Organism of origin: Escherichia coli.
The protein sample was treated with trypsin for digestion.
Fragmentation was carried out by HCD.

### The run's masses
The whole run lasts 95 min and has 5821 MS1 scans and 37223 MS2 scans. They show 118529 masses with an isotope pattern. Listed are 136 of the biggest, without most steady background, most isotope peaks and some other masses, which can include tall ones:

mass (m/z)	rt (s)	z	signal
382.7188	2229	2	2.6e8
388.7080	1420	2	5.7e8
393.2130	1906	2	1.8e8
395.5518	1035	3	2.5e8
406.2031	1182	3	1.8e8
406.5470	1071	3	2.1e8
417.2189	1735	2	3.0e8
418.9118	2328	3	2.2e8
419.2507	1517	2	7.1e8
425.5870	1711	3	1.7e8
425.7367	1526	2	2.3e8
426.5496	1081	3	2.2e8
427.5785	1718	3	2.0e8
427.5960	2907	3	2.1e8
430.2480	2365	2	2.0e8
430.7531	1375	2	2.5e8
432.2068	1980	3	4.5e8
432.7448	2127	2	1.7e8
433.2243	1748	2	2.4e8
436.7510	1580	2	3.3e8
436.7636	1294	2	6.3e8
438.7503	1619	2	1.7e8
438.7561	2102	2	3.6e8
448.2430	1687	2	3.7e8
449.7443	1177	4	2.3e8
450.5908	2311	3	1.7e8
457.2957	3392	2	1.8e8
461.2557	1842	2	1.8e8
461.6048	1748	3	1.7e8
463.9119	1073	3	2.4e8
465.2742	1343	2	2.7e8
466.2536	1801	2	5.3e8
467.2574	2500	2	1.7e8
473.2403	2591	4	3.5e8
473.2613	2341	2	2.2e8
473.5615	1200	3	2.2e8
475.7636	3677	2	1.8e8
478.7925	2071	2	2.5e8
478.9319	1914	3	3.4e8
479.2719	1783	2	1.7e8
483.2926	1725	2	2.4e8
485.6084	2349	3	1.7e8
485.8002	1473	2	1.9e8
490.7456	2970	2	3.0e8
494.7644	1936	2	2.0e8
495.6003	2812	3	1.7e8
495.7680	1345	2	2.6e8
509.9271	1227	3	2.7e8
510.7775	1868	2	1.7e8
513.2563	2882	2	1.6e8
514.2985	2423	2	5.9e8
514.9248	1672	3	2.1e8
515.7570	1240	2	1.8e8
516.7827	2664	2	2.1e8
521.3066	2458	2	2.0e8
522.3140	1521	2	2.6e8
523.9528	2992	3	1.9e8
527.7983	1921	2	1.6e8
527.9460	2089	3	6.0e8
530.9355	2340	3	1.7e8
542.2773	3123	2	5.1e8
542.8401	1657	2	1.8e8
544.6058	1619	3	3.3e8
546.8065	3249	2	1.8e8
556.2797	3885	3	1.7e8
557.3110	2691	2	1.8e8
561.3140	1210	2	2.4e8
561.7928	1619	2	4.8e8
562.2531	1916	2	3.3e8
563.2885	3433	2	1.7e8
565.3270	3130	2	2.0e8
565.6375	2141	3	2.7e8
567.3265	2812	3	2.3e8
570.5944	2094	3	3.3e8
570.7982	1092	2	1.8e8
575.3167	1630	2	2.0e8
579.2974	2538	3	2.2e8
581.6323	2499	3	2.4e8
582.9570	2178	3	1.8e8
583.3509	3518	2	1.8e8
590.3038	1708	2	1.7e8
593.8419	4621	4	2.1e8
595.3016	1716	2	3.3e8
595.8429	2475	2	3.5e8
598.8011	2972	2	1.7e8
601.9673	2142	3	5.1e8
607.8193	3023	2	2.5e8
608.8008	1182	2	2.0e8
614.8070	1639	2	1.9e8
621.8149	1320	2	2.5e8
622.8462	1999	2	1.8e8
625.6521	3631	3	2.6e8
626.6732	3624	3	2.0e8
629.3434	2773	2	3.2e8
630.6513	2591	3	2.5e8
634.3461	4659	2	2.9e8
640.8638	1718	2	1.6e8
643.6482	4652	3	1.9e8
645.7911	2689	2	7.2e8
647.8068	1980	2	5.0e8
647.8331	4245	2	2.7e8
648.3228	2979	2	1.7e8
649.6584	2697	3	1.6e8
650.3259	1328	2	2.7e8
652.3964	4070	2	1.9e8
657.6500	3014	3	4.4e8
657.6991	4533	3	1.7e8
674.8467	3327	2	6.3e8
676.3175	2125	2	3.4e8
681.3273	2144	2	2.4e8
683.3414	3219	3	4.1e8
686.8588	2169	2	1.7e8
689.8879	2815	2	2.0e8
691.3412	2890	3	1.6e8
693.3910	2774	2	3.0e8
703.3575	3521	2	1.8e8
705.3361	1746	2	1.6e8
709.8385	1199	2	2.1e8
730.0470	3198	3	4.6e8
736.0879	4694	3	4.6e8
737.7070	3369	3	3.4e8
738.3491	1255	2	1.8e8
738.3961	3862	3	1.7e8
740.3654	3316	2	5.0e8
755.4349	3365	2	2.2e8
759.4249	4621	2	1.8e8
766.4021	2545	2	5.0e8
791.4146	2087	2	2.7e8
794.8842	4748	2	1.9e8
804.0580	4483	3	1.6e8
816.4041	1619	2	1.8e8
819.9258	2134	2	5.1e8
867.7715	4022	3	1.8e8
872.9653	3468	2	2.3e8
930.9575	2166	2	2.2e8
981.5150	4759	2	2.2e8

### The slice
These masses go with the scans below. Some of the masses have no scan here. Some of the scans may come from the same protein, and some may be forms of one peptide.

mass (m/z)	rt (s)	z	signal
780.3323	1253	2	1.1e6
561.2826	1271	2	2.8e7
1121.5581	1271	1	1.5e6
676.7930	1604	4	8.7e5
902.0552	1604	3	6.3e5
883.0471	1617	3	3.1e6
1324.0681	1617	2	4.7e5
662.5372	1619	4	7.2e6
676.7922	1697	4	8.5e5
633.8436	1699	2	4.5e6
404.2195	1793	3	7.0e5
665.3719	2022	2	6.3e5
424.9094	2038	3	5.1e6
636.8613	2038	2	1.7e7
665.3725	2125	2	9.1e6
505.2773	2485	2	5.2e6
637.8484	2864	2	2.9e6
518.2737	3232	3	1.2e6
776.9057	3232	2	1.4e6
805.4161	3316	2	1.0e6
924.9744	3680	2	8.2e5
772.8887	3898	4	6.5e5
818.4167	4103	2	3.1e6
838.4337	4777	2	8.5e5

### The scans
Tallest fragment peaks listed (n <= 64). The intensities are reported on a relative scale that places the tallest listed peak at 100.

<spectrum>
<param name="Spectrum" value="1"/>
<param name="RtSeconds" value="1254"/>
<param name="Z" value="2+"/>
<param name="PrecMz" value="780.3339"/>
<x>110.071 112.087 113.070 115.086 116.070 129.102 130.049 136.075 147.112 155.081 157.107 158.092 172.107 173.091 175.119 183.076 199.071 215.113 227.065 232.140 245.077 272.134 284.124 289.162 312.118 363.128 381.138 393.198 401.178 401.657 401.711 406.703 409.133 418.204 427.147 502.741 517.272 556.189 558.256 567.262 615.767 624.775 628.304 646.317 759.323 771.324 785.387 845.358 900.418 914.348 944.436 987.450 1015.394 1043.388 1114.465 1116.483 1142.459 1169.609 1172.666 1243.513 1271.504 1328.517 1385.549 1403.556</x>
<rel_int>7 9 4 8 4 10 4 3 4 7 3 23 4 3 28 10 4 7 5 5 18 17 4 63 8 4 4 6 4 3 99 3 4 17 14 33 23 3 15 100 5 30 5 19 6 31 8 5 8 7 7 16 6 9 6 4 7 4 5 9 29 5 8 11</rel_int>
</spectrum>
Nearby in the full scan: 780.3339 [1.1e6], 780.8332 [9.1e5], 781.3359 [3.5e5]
Annotation:
112.087 → imm(R-NH3)
155.081 → a2
157.107 → y1-H2O
158.092 → y1-NH3
175.119 → y1
183.076 → b2
215.113 → y2-NH3
227.065 → int ED-H2O
232.140 → y2
245.077 → int ED
272.134 → y3-NH3
284.124 → a3
289.162 → y3
312.118 → b3
393.198 → y7-NH3++
401.178 → y4-NH3
401.711 → y7++
409.133 → b4-H2O
418.204 → y4
427.147 → b4
502.741 → y9++
517.272 → y5
556.189 → b5
558.256 → y10-H2O++
567.262 → y10++
615.767 → y11-H2O++
624.775 → y11++
628.304 → y6-H2O
646.317 → y6
771.324 → parent-H2O++
785.387 → y7-NH3
900.418 → y8-NH3
914.348 → b8
987.450 → y9-NH3
1015.394 → a9
1043.388 → b9
1114.465 → a10
1116.483 → y10-NH3
1142.459 → b10
1243.513 → a11
1271.504 → b11
1328.517 → b12
1385.549 → b13
Peptide: [Gln->pyro-Glu]-QAEDESDREVEGGR
Confidence: 99%
From: Translation initiation factor IF-2 (infB, P0A706)

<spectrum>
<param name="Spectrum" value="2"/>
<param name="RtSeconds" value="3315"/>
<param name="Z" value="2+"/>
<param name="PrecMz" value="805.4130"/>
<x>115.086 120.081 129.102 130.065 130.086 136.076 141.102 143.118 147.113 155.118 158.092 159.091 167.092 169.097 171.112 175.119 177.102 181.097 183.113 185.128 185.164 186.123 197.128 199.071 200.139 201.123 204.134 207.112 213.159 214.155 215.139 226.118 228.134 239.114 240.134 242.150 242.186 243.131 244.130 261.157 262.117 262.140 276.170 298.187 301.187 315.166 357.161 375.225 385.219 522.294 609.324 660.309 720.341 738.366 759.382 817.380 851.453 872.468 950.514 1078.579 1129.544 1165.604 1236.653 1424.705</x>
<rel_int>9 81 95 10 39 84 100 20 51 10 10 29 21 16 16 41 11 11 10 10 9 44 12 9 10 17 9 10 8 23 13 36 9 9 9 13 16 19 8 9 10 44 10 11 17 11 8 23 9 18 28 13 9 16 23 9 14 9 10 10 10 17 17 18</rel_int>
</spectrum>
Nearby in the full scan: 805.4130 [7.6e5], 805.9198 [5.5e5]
Annotation:
120.081 → imm(F)
129.102 → y1-H2O
130.086 → y1-NH3
147.113 → y1
186.123 → b1
226.118 → b2-NH3
228.134 → int GAV
244.130 → y2-H2O
262.140 → y2
315.166 → int SGAV
357.161 → b3-NH3
375.225 → y3
522.294 → y4
609.324 → y5
660.309 → b7
738.366 → y6
759.382 → b8
851.453 → y7
872.468 → b9
950.514 → y8
1078.579 → y10
1165.604 → y11
1236.653 → y12
1424.705 → y14
Peptide: [Carbamidomethyl]-KGMASGAVIESFLDK
Confidence: 45%
Lower-ranked matches: K[Carbamidomethyl]GMASGAVIESFLDK [30%]
These differ only in where the modification sits.
From: Translation initiation factor IF-2 (infB, P0A706), if the peptide is right

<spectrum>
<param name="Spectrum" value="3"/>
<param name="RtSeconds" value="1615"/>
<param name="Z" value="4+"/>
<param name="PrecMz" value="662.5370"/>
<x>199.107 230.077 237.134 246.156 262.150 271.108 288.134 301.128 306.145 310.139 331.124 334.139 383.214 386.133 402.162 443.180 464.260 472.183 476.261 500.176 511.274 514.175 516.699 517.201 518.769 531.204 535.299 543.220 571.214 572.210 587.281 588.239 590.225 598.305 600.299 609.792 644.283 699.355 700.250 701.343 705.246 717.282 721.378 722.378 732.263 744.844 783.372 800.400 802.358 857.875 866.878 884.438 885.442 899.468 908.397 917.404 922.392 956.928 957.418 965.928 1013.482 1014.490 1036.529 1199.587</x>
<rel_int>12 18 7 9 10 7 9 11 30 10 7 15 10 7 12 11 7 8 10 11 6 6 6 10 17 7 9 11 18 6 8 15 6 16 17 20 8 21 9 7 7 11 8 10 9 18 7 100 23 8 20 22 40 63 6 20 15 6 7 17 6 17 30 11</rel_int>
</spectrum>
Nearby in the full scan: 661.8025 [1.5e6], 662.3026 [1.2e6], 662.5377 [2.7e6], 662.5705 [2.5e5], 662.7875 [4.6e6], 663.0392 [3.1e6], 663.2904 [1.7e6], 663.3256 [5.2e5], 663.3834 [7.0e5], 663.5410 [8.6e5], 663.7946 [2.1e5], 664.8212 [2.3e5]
Annotation:
199.107 → int PT
230.077 → int DN
237.134 → int HV
246.156 → y2
288.134 → b2
301.128 → int YH
331.124 → int TDN
383.214 → y3
402.162 → int TDNA
443.180 → int PTED
500.176 → b4-NH3
511.274 → y4
517.201 → b4
518.769 → y9++
571.214 → b5-NH3
588.239 → b5
598.305 → y5
600.299 → y10++
644.283 → y17+++
699.355 → y6
700.250 → b6-NH3
717.282 → b6
744.844 → y13++
783.372 → y7-NH3
800.400 → y7
802.358 → y14++
857.875 → y15-H2O++
866.878 → y15++
899.468 → y8
908.397 → y16-H2O++
917.404 → y16++
956.928 → y17-H2O++
957.418 → y17-NH3++
965.928 → y17++
1036.529 → y9
1199.587 → y10
Peptide: WTDNAEPTEDSSDYHVTTSQHAR
Confidence: 99%
From: Translation initiation factor IF-2 (infB, P0A706)

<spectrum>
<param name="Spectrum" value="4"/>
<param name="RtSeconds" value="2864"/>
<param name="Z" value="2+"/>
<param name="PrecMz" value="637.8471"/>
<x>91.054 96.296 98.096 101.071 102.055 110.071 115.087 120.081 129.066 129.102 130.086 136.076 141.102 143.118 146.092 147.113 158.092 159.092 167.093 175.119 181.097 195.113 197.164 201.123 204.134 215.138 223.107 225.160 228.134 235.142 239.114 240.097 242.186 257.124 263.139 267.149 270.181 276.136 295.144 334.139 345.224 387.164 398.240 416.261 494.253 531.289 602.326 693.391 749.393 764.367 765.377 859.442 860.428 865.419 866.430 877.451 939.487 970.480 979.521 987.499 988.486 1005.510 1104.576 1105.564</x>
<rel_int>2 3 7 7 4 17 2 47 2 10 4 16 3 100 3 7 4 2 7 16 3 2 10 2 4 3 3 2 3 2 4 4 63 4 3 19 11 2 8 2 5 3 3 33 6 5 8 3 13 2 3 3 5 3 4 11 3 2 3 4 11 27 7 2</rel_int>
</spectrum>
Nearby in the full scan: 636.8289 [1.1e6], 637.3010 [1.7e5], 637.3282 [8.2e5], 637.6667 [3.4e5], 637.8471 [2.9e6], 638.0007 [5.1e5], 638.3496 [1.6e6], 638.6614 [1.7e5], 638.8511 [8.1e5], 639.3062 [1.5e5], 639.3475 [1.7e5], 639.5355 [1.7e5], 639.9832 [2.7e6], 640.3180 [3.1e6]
Annotation:
101.071 → imm(Q)
120.081 → imm(F)
129.066 → int AG
143.118 → a1
158.092 → y1-NH3
175.119 → y1
228.134 → int VQ
242.186 → a2
257.124 → int QQ
270.181 → b2
276.136 → int QF
334.139 → int FAD
345.224 → y3
398.240 → b3
416.261 → y4
494.253 → y9-H2O++
531.289 → y5
602.326 → y6
749.393 → y7
860.428 → y8-NH3
877.451 → y8
988.486 → y9-NH3
1005.510 → y9
1104.576 → y10
Peptide: [Carbamidomethyl]-LVQQFADAGIR
Confidence: 85%
From: Translation initiation factor IF-2 (infB, P0A706)

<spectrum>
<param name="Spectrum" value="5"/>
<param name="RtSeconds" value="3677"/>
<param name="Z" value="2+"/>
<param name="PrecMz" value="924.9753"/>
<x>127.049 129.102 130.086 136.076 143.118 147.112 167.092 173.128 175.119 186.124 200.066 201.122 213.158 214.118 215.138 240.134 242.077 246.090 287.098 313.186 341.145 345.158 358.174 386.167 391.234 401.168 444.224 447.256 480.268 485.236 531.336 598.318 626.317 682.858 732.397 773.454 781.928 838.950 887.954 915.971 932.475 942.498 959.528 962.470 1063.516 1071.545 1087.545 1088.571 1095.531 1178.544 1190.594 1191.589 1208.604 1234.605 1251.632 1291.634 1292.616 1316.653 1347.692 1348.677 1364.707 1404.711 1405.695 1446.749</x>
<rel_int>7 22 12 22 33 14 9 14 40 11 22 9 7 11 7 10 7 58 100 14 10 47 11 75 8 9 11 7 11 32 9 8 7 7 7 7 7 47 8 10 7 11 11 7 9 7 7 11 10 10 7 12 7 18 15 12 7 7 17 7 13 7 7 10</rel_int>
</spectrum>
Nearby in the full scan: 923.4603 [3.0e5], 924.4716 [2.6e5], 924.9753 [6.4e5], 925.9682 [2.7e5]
Annotation:
136.076 → imm(Y)
173.128 → int SL-CO
175.119 → y1
186.124 → int NV-CO
201.122 → int SL
213.158 → int VI
214.118 → int NV
287.098 → b2
313.186 → int NVV
358.174 → a3
386.167 → b3
480.268 → y8++
485.236 → b4
531.336 → y4
598.318 → b5
626.317 → y10++
682.858 → y11++
732.397 → y12++
773.454 → y6
781.928 → y13++
838.950 → y14++
915.971 → parent-H2O++
942.498 → y8-NH3
959.528 → y8
1071.545 → y9-NH3
1088.571 → y9
1234.605 → y10-NH3
1251.632 → y10
1347.692 → y11-NH3
1364.707 → y11
1446.749 → y12-NH3
Peptide: [Carbamidomethyl]-DNVVIYEGELESLRR
Confidence: 85%
From: Translation initiation factor IF-2 (infB, P0A706)

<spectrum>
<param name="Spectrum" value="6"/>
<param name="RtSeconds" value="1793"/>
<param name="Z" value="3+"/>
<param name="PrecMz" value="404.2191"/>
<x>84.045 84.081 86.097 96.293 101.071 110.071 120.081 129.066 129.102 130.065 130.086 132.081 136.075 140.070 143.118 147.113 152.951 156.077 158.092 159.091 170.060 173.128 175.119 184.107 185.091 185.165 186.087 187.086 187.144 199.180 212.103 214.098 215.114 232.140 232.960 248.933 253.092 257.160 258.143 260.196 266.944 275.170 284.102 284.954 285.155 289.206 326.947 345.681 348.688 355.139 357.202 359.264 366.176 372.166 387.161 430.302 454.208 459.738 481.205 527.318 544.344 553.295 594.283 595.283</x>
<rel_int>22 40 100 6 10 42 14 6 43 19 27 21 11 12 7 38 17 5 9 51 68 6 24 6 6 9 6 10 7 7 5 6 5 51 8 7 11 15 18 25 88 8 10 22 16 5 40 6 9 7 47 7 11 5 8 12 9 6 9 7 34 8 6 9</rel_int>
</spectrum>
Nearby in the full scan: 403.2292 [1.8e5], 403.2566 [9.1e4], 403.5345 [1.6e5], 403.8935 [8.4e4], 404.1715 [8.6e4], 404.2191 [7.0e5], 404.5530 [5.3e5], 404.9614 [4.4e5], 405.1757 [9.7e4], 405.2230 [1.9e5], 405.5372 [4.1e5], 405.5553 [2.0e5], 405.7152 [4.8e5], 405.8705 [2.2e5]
Annotation:
84.045 → imm(Q-NH3)
84.081 → imm(K-NH3)
86.097 → imm(L/I)
101.071 → a1
110.071 → imm(H)
129.102 → y1-H2O
130.086 → y1-NH3
147.113 → y1
187.086 → y3-NH3++
212.103 → b2-H2O
257.160 → y2-H2O
258.143 → y2-NH3
275.170 → y2
345.681 → b6-H2O++
366.176 → int IDH
459.738 → b8-H2O++
481.205 → int DHLN[Deamidated]
553.295 → b5-H2O
Peptide: QTLIDHLN[Deamidated]QK
Confidence: 35%
From: Translation initiation factor IF-2 (infB, P0A706), if the peptide is right

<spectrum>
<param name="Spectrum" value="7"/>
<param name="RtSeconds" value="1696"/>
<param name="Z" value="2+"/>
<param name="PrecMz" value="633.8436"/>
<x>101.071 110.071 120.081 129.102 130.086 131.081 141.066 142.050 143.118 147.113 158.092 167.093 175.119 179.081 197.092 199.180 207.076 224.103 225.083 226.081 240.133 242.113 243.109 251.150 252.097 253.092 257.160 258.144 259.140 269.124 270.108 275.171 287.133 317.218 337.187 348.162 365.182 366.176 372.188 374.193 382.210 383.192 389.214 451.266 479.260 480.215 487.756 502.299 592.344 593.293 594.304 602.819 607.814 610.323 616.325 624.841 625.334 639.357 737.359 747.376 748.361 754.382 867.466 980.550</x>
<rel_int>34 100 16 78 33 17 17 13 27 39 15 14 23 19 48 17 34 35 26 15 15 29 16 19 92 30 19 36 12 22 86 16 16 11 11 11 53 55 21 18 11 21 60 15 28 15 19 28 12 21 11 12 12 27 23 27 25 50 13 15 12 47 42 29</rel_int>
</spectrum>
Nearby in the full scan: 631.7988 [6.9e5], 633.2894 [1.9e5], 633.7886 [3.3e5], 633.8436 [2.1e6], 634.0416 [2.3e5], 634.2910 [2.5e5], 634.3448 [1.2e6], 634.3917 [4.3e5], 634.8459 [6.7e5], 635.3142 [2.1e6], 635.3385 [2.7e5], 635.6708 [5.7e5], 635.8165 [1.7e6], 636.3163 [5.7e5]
Annotation:
101.071 → imm(Q)
110.071 → imm(H)
129.102 → y1-H2O
130.086 → y1-NH3
147.113 → y1
158.092 → a1
243.109 → int NQ
251.150 → int HL
253.092 → int DH
257.160 → y2-H2O
258.144 → y2-NH3
259.140 → a2
269.124 → b2-H2O
270.108 → b2-NH3
275.171 → y2
287.133 → b2
366.176 → int IDH
372.188 → y3-NH3
374.193 → b6-H2O++
382.210 → b3-H2O
389.214 → y3
479.260 → int LIDH
480.215 → int DHLN
487.756 → b8-H2O++
502.299 → y4
610.323 → b5-H2O
624.841 → parent-H2O++
625.334 → parent-NH3++
639.357 → y5
737.359 → y6-NH3
747.376 → b6-H2O
748.361 → b6-NH3
754.382 → y6
867.466 → y7
980.550 → y8
Peptide: [Carbamidomethyl]-QTLIDHLNQK
Confidence: 50%
From: Translation initiation factor IF-2 (infB, P0A706), if the peptide is right

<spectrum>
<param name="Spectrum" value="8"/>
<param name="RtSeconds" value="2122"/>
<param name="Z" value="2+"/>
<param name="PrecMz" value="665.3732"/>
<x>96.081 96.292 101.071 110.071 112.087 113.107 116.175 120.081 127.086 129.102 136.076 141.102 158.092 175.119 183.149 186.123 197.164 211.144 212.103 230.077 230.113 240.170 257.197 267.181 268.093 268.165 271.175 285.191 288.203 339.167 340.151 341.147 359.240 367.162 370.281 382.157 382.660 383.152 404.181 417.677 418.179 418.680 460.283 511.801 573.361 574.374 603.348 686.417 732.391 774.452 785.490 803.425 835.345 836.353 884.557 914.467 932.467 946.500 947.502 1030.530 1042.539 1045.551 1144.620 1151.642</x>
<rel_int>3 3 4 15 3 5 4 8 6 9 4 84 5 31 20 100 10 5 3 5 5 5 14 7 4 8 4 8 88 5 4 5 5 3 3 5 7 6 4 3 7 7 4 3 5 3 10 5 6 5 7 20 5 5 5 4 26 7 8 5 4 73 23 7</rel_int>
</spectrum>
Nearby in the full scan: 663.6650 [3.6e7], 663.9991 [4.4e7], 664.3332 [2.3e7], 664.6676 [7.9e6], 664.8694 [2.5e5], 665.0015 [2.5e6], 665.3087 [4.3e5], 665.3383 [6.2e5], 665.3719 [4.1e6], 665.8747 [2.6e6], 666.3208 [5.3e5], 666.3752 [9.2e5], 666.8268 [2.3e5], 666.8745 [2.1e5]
Annotation:
112.087 → imm(R-NH3)
158.092 → y1-NH3
175.119 → y1
186.123 → b1
257.197 → a2
267.181 → b2-H2O
268.165 → b2-NH3
271.175 → y2-NH3
285.191 → b2
288.203 → y2
370.281 → a3
603.348 → y5
732.391 → y6
803.425 → y7
932.467 → y8
1042.539 → b9
1045.551 → y9
1144.620 → y10
Peptide: [Carbamidomethyl]-KVIEAESLDLR
Confidence: 50%
Lower-ranked matches: K[Carbamidomethyl]VIEAESLDLR [35%]
These differ only in where the modification sits.
From: Translation initiation factor IF-2 (infB, P0A706)

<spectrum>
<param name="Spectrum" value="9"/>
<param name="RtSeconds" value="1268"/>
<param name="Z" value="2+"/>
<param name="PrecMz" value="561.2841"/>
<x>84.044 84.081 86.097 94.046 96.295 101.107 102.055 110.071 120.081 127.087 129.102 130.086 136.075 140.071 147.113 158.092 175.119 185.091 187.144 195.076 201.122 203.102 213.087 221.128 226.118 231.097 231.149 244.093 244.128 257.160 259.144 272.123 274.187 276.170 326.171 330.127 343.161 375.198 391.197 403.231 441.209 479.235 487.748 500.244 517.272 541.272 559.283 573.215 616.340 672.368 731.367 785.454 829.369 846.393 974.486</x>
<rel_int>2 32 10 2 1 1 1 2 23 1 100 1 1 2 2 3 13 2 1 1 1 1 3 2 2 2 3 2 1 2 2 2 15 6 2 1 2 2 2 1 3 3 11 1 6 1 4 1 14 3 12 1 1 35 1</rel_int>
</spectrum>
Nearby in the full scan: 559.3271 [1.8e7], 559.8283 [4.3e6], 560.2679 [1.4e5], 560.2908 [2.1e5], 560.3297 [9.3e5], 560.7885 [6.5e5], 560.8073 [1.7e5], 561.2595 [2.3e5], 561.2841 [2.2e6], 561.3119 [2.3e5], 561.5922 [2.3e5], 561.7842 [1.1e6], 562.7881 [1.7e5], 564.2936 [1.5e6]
Annotation:
84.044 → imm(E-H2O)
84.081 → imm(K-NH3)
101.107 → imm(K)
102.055 → imm(E)
120.081 → imm(F)
158.092 → y1-NH3
175.119 → y1
244.093 → int NE
244.128 → int KD
257.160 → y2-NH3
274.187 → y2
276.170 → b2
330.127 → int DDV
343.161 → int VNE
391.197 → b3
403.231 → y3
479.235 → y8-NH3++
487.748 → y8++
500.244 → y4-NH3
517.272 → y4
616.340 → y5
731.367 → y6
829.369 → y7-NH3
846.393 → y7
974.486 → y8
Peptide: FKDDVNEVR
Confidence: 99%
From: Translation initiation factor IF-2 (infB, P0A706)

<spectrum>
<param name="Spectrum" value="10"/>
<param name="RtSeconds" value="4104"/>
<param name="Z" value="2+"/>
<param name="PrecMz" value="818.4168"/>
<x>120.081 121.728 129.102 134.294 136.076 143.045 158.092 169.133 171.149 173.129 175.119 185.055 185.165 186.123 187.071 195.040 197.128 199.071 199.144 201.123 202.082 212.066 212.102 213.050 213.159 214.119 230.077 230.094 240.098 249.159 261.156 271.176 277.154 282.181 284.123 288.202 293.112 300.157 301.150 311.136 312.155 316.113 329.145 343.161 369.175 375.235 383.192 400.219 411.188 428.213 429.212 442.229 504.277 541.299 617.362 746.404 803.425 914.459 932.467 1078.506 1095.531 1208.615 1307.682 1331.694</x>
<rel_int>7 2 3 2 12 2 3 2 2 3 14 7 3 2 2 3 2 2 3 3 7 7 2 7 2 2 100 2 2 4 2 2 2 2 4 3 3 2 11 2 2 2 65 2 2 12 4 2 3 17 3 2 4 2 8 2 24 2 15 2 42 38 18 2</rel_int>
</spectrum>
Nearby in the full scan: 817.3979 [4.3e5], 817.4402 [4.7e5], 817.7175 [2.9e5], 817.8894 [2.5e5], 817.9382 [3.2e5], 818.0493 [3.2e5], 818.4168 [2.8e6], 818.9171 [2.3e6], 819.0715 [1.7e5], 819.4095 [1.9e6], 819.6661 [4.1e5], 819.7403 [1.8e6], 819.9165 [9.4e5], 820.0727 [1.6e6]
Annotation:
136.076 → imm(Y)
158.092 → y1-NH3
171.149 → int VV-CO
173.129 → int SL-CO
175.119 → y1
185.165 → int VI-CO
186.123 → int NV-CO
187.071 → int EG
199.144 → int VV
201.123 → int SL
202.082 → a2
212.066 → b2-H2O
213.050 → b2-NH3
213.159 → int VI
214.119 → int NV
230.077 → b2
249.159 → int IY-CO
271.176 → y2-NH3
277.154 → int IY
288.202 → y2
293.112 → int YE
300.157 → int GEL
301.150 → a3
311.136 → b3-H2O
316.113 → int EGE
329.145 → b3
375.235 → y3
400.219 → a4
411.188 → b4-NH3
428.213 → b4
504.277 → y4
541.299 → b5
617.362 → y5
746.404 → y6
803.425 → y7
914.459 → y8-H2O
932.467 → y8
1078.506 → y9-NH3
1095.531 → y9
1208.615 → y10
1307.682 → y11
Peptide: DNVVIYEGELESLR
Confidence: 99%
From: Translation initiation factor IF-2 (infB, P0A706)

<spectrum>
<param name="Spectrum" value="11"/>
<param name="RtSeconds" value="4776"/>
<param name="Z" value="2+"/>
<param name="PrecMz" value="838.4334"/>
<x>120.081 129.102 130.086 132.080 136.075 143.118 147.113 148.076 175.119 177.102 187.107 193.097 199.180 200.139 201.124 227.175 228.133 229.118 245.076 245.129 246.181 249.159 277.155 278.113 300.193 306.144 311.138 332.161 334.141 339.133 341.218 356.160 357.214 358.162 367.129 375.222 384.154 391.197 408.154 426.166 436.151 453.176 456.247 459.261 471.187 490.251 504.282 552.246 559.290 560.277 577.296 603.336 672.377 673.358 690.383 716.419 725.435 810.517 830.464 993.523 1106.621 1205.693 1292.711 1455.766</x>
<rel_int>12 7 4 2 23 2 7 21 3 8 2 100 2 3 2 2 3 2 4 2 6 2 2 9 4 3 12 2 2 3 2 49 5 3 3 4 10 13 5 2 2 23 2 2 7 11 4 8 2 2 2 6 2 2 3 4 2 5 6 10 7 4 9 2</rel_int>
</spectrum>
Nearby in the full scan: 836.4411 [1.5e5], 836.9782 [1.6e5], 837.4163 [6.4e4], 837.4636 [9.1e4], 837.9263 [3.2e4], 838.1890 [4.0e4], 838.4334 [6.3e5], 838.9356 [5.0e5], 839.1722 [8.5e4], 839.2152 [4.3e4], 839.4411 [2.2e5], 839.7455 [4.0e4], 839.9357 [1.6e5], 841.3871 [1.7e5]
Annotation:
129.102 → y1-H2O
130.086 → y1-NH3
136.075 → imm(Y)
147.113 → y1
187.107 → int SV
193.097 → a1
199.180 → int LI-CO
200.139 → int NL-CO
201.124 → int ID-CO
227.175 → int LI
228.133 → int NL
229.118 → int ID
245.076 → int DE
246.181 → y2
249.159 → int IY-CO
277.155 → int IY
278.113 → int YN
300.193 → int SVI
341.218 → int NLI
356.160 → a2
357.214 → y3-H2O
358.162 → int IDE
375.222 → y3
384.154 → b2
391.197 → int IYN
453.176 → b3-H2O
456.247 → int NLID
471.187 → b3
490.251 → y4
504.282 → int IYNL
552.246 → b4-H2O
603.336 → y5
716.419 → y6
830.464 → y7
993.523 → y8
1106.621 → y9
1205.693 → y10
1292.711 → y11
1455.766 → y12
Peptide: [Carbamidomethyl]-YYSVIYNLIDEVK
Confidence: 85%
From: Translation initiation factor IF-2 (infB, P0A706)

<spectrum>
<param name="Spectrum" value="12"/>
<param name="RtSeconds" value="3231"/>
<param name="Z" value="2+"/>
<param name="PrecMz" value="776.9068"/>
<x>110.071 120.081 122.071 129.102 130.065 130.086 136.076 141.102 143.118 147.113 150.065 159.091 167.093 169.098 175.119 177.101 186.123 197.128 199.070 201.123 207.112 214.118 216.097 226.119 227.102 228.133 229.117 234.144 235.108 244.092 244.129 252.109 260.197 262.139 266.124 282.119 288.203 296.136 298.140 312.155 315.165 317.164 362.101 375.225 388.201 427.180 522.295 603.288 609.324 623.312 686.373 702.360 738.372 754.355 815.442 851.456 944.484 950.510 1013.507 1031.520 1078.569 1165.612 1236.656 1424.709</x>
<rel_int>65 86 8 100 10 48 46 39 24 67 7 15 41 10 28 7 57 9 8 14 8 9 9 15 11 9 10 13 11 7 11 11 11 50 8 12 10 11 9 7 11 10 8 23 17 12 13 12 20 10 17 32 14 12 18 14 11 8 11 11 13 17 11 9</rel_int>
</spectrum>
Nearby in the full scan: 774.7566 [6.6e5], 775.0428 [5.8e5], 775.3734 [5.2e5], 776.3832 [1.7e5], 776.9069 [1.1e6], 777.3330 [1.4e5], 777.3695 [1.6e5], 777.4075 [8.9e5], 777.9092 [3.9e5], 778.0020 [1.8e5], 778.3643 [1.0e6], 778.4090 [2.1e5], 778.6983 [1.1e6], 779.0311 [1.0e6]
Annotation:
120.081 → imm(F)
129.102 → y1-H2O
130.086 → y1-NH3
147.113 → y1
169.098 → b2-NH3
186.123 → b2
201.123 → int LD-CO
207.112 → int SF-CO
216.097 → int ASG
228.133 → int GAV
229.117 → int LD
235.108 → int SF
244.129 → y2-H2O
262.139 → y2
315.165 → int SGAV
317.164 → b3
375.225 → y3
388.201 → b4
522.295 → y4
603.288 → b7
609.324 → y5
702.360 → b8
738.372 → y6
815.442 → b9
851.456 → y7
944.484 → b10
950.510 → y8
1013.507 → b11-H2O
1031.520 → b11
1078.569 → y10
1165.612 → y11
1236.656 → y12
1424.709 → y14
Peptide: KGMASGAVIESFLDK
Confidence: 99%
From: Translation initiation factor IF-2 (infB, P0A706)

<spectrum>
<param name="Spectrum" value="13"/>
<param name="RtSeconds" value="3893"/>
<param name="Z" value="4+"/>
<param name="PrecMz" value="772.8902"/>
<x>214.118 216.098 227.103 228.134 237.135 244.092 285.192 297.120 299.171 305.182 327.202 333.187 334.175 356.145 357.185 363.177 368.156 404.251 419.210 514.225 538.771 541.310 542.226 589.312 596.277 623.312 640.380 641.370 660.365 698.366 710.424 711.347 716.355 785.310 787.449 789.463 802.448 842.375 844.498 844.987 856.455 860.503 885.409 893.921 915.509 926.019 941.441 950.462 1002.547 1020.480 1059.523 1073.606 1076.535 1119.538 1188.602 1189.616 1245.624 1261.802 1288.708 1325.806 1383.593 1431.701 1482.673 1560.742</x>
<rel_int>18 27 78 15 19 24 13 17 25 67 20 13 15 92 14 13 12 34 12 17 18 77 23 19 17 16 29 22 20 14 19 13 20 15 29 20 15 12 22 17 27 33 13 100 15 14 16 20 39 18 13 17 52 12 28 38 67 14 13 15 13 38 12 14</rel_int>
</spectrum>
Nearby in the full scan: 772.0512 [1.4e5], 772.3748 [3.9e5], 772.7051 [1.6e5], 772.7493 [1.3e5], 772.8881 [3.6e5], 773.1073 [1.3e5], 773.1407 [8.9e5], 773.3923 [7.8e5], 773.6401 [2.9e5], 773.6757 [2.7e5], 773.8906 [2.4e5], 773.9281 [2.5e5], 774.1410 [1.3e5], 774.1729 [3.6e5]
Annotation:
216.098 → int SQ
227.103 → int PE
237.135 → int VH
244.092 → int NE
285.192 → b2
305.182 → y3
334.175 → int YGI
356.145 → int PEE
404.251 → y4
538.771 → b9++
541.310 → y5
542.226 → int PEEW
596.277 → y16+++
623.312 → y12++
640.380 → y6
641.370 → b5
716.355 → y13++
787.449 → y7
856.455 → b7
885.409 → y16-NH3++
893.921 → y16++
915.509 → y8
950.462 → y17++
1002.547 → y9
1059.523 → b9-NH3
1076.535 → b9
1188.602 → y11
1189.616 → b10
1245.624 → y12
1431.701 → y13
1560.742 → y14
Peptide: [Carbamidomethyl]-VKNELSQYGILPEEWGGESQFVHVSAK
Confidence: 40%
Lower-ranked matches: VK[Carbamidomethyl]NELSQYGILPEEWGGESQFVHVSAK [25%]
These differ only in where the modification sits.
From: Translation initiation factor IF-2 (infB, P0A706), if the peptide is right

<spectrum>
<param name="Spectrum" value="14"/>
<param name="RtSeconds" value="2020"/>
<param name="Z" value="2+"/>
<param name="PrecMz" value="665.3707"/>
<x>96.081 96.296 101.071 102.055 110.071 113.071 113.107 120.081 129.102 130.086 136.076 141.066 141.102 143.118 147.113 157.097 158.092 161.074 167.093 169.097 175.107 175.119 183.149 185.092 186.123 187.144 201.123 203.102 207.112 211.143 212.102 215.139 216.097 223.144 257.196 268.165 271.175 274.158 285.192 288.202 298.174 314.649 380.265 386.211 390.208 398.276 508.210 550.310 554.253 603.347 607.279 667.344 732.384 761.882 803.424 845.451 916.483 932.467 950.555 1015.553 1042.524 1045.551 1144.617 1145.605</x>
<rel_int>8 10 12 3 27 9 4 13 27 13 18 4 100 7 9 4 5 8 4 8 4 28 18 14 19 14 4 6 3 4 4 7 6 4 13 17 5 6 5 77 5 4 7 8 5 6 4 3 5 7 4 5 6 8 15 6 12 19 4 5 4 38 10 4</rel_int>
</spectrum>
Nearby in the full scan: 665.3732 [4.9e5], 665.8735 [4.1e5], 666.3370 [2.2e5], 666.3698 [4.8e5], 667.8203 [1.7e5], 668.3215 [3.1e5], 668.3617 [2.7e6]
Annotation:
102.055 → imm(E)
158.092 → y1-NH3
175.119 → y1
186.123 → b1
257.196 → a2
268.165 → b2-NH3
271.175 → y2-NH3
285.192 → b2
288.202 → y2
380.265 → b3-H2O
398.276 → b3
603.347 → y5
732.384 → y6
803.424 → y7
932.467 → y8
1045.551 → y9
1144.617 → y10
Peptide: [Carbamidomethyl]-KVIEAESLDLR
Confidence: 70%
Lower-ranked matches: K[Carbamidomethyl]VIEAESLDLR [15%]
These differ only in where the modification sits.
From: Translation initiation factor IF-2 (infB, P0A706)

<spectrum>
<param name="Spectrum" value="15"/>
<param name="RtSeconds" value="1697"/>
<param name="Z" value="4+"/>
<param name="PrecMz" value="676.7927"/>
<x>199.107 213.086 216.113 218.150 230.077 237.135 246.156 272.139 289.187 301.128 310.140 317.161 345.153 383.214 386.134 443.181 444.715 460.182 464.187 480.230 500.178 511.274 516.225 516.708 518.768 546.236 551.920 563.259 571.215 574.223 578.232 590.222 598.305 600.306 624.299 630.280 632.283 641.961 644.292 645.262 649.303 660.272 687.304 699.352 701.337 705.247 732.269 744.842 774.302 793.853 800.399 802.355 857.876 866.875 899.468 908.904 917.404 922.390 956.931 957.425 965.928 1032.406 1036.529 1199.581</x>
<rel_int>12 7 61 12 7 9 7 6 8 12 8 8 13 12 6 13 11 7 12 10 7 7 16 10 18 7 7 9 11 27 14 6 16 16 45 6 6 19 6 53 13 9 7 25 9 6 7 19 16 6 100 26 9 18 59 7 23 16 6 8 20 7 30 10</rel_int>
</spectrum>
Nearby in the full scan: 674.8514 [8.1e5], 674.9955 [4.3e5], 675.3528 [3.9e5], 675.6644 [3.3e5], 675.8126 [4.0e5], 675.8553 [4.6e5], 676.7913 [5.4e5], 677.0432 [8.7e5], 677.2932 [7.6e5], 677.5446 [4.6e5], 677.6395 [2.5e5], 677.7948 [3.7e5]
Against scan 3, the neutral mass is about 57.02 Da heavier. Shared peaks include scan 3's y10, y10++, y13++, y14++, y15++, y16++, y17++ and y17+++. Shifted by that mass: that scan's b2 to 345.153, b4 to 574.223, b5 to 645.262, b6 to 774.302.
Annotation:
199.107 → int PT
216.113 → a1
230.077 → int DN
237.135 → int HV
246.156 → y2
301.128 → int YH
317.161 → a2
345.153 → b2
383.214 → y3
460.182 → b3
511.274 → y4
518.768 → y9++
574.223 → b4
598.305 → y5
600.306 → y10++
644.292 → y17+++
645.262 → b5
649.303 → y11-NH3++
687.304 → y18+++
699.352 → y6
701.337 → y12++
744.842 → y13++
774.302 → b6
793.853 → y14-NH3++
800.399 → y7
802.355 → y14++
857.876 → y15-H2O++
866.875 → y15++
899.468 → y8
917.404 → y16++
956.931 → y17-H2O++
957.425 → y17-NH3++
965.928 → y17++
1036.529 → y9
1199.581 → y10
Peptide: [Carbamidomethyl]-WTDNAEPTEDSSDYHVTTSQHAR
Confidence: 75%
From: Translation initiation factor IF-2 (infB, P0A706), if the peptide is right

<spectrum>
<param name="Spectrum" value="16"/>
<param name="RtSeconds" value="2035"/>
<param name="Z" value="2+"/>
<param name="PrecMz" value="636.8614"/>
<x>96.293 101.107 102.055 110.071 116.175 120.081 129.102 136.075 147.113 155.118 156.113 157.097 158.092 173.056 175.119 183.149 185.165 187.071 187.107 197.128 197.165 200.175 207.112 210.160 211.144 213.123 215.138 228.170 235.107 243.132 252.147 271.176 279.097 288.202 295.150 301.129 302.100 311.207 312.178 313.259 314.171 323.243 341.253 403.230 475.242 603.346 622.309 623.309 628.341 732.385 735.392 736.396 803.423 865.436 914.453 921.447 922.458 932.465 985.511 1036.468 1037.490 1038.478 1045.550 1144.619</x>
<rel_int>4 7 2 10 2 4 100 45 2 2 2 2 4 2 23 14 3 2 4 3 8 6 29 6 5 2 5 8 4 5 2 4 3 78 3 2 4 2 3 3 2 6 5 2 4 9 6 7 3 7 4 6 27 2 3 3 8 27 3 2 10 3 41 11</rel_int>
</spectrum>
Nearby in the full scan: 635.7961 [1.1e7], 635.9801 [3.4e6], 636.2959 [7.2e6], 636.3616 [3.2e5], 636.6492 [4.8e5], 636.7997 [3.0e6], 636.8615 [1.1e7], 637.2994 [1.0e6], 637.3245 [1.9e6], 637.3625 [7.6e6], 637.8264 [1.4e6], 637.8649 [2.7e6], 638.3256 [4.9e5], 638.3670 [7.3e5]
Annotation:
101.107 → a1
102.055 → imm(E)
158.092 → y1-NH3
175.119 → y1
200.175 → a2
210.160 → b2-H2O
211.144 → b2-NH3
215.138 → int IE-CO
228.170 → b2
243.132 → int IE
288.202 → y2
313.259 → a3
314.171 → int IEA
323.243 → b3-H2O
341.253 → b3
403.230 → y3
603.346 → y5
628.341 → parent-NH3++
732.385 → y6
803.423 → y7
914.453 → y8-H2O
932.465 → y8
985.511 → b9
1045.550 → y9
1144.619 → y10
Peptide: KVIEAESLDLR
Confidence: 99%
From: Translation initiation factor IF-2 (infB, P0A706)

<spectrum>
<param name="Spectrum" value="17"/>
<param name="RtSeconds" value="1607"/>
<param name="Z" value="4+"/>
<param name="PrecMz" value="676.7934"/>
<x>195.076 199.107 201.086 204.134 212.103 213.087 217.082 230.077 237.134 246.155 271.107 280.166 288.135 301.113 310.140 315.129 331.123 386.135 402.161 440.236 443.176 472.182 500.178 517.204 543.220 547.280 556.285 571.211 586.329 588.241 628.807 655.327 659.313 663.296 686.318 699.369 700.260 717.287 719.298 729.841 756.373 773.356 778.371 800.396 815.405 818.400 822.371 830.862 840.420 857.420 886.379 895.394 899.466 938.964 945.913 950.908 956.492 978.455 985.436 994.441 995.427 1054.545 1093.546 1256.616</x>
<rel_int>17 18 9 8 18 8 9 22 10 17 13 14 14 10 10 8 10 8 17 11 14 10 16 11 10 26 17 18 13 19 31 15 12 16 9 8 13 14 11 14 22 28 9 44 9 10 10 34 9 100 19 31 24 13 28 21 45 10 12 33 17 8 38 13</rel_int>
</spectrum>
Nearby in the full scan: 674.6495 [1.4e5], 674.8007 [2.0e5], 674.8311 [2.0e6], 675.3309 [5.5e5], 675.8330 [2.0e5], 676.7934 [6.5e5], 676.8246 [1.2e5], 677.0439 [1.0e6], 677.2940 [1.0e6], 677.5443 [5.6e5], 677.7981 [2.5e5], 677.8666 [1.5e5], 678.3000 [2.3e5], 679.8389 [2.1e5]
Against scan 3, the neutral mass is about 57.03 Da heavier. Shared peaks include that scan's b2, b4, b5, b6 and y2. Shifted by that mass: scan 3's y3 to 440.236, y5 to 655.327, y6 to 756.373, y7 to 857.420, y8 to 956.492.
Annotation:
199.107 → int PT
201.086 → int AE
217.082 → int TD
230.077 → int DN
237.134 → int HV
246.155 → y2
288.135 → b2
301.113 → int DNA
315.129 → int NAE
331.123 → int TDN
402.161 → int TDNA
440.236 → y3
443.176 → int PTED
500.178 → b4-NH3
517.204 → b4
547.280 → y9++
571.211 → b5-NH3
588.241 → b5
628.807 → y10++
655.327 → y5
663.296 → y17+++
686.318 → y11++
700.260 → b6-NH3
717.287 → b6
729.841 → y12++
756.373 → y6
773.356 → y13++
830.862 → y14++
857.420 → y7
886.379 → y15-H2O++
895.394 → y15++
945.913 → y16++
956.492 → y8
985.436 → y17-H2O++
994.441 → y17++
1093.546 → y9
1256.616 → y10
Peptide: WTDNAEPTEDSSDYHVTTSQH[Carbamidomethyl]AR
Confidence: 90%
From: Translation initiation factor IF-2 (infB, P0A706)

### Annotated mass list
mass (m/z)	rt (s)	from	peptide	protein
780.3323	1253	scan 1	[Gln->pyro-Glu]-QAEDESDREVEGGR	infB
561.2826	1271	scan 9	FKDDVNEVR	infB
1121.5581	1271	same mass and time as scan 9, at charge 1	FKDDVNEVR	infB
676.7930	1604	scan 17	WTDNAEPTEDSSDYHVTTSQH[Carbamidomethyl]AR	infB
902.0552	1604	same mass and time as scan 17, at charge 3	WTDNAEPTEDSSDYHVTTSQH[Carbamidomethyl]AR	infB
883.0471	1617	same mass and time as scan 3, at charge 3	WTDNAEPTEDSSDYHVTTSQHAR	infB
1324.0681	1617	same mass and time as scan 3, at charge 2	WTDNAEPTEDSSDYHVTTSQHAR	infB
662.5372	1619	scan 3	WTDNAEPTEDSSDYHVTTSQHAR	infB
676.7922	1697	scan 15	[Carbamidomethyl]-WTDNAEPTEDSSDYHVTTSQHAR (uncertain)	infB, if the peptide is right
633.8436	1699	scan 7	[Carbamidomethyl]-QTLIDHLNQK (uncertain)	infB, if the peptide is right
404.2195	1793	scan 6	QTLIDHLN[Deamidated]QK (only a guess)	infB, if the peptide is right
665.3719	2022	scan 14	[Carbamidomethyl]-KVIEAESLDLR (site uncertain)	infB
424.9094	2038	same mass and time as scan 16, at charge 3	KVIEAESLDLR	infB
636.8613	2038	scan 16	KVIEAESLDLR	infB
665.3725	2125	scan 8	[Carbamidomethyl]-KVIEAESLDLR (site uncertain)	infB
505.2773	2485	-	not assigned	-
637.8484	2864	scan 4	[Carbamidomethyl]-LVQQFADAGIR	infB
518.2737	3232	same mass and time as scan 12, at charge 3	KGMASGAVIESFLDK	infB
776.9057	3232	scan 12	KGMASGAVIESFLDK	infB
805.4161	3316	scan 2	[Carbamidomethyl]-KGMASGAVIESFLDK (only a guess)	infB, if the peptide is right
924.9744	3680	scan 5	[Carbamidomethyl]-DNVVIYEGELESLRR	infB
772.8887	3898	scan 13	[Carbamidomethyl]-VKNELSQYGILPEEWGGESQFVHVSAK (only a guess)	infB, if the peptide is right
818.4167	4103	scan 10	DNVVIYEGELESLR	infB
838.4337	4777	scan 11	[Carbamidomethyl]-YYSVIYNLIDEVK	infB

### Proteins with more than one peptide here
- Scans 1, 3, 4, 5, 8, 9, 10, 11, 12, 14, 16 and 17: 9 peptides of Translation initiation factor IF-2 (infB, P0A706). These scans cover residues 20-30, 215-251, 562-576, 756-779 and 833-856 of its 890 residues. Scans 2, 6, 7, 13 and 15 may belong here too.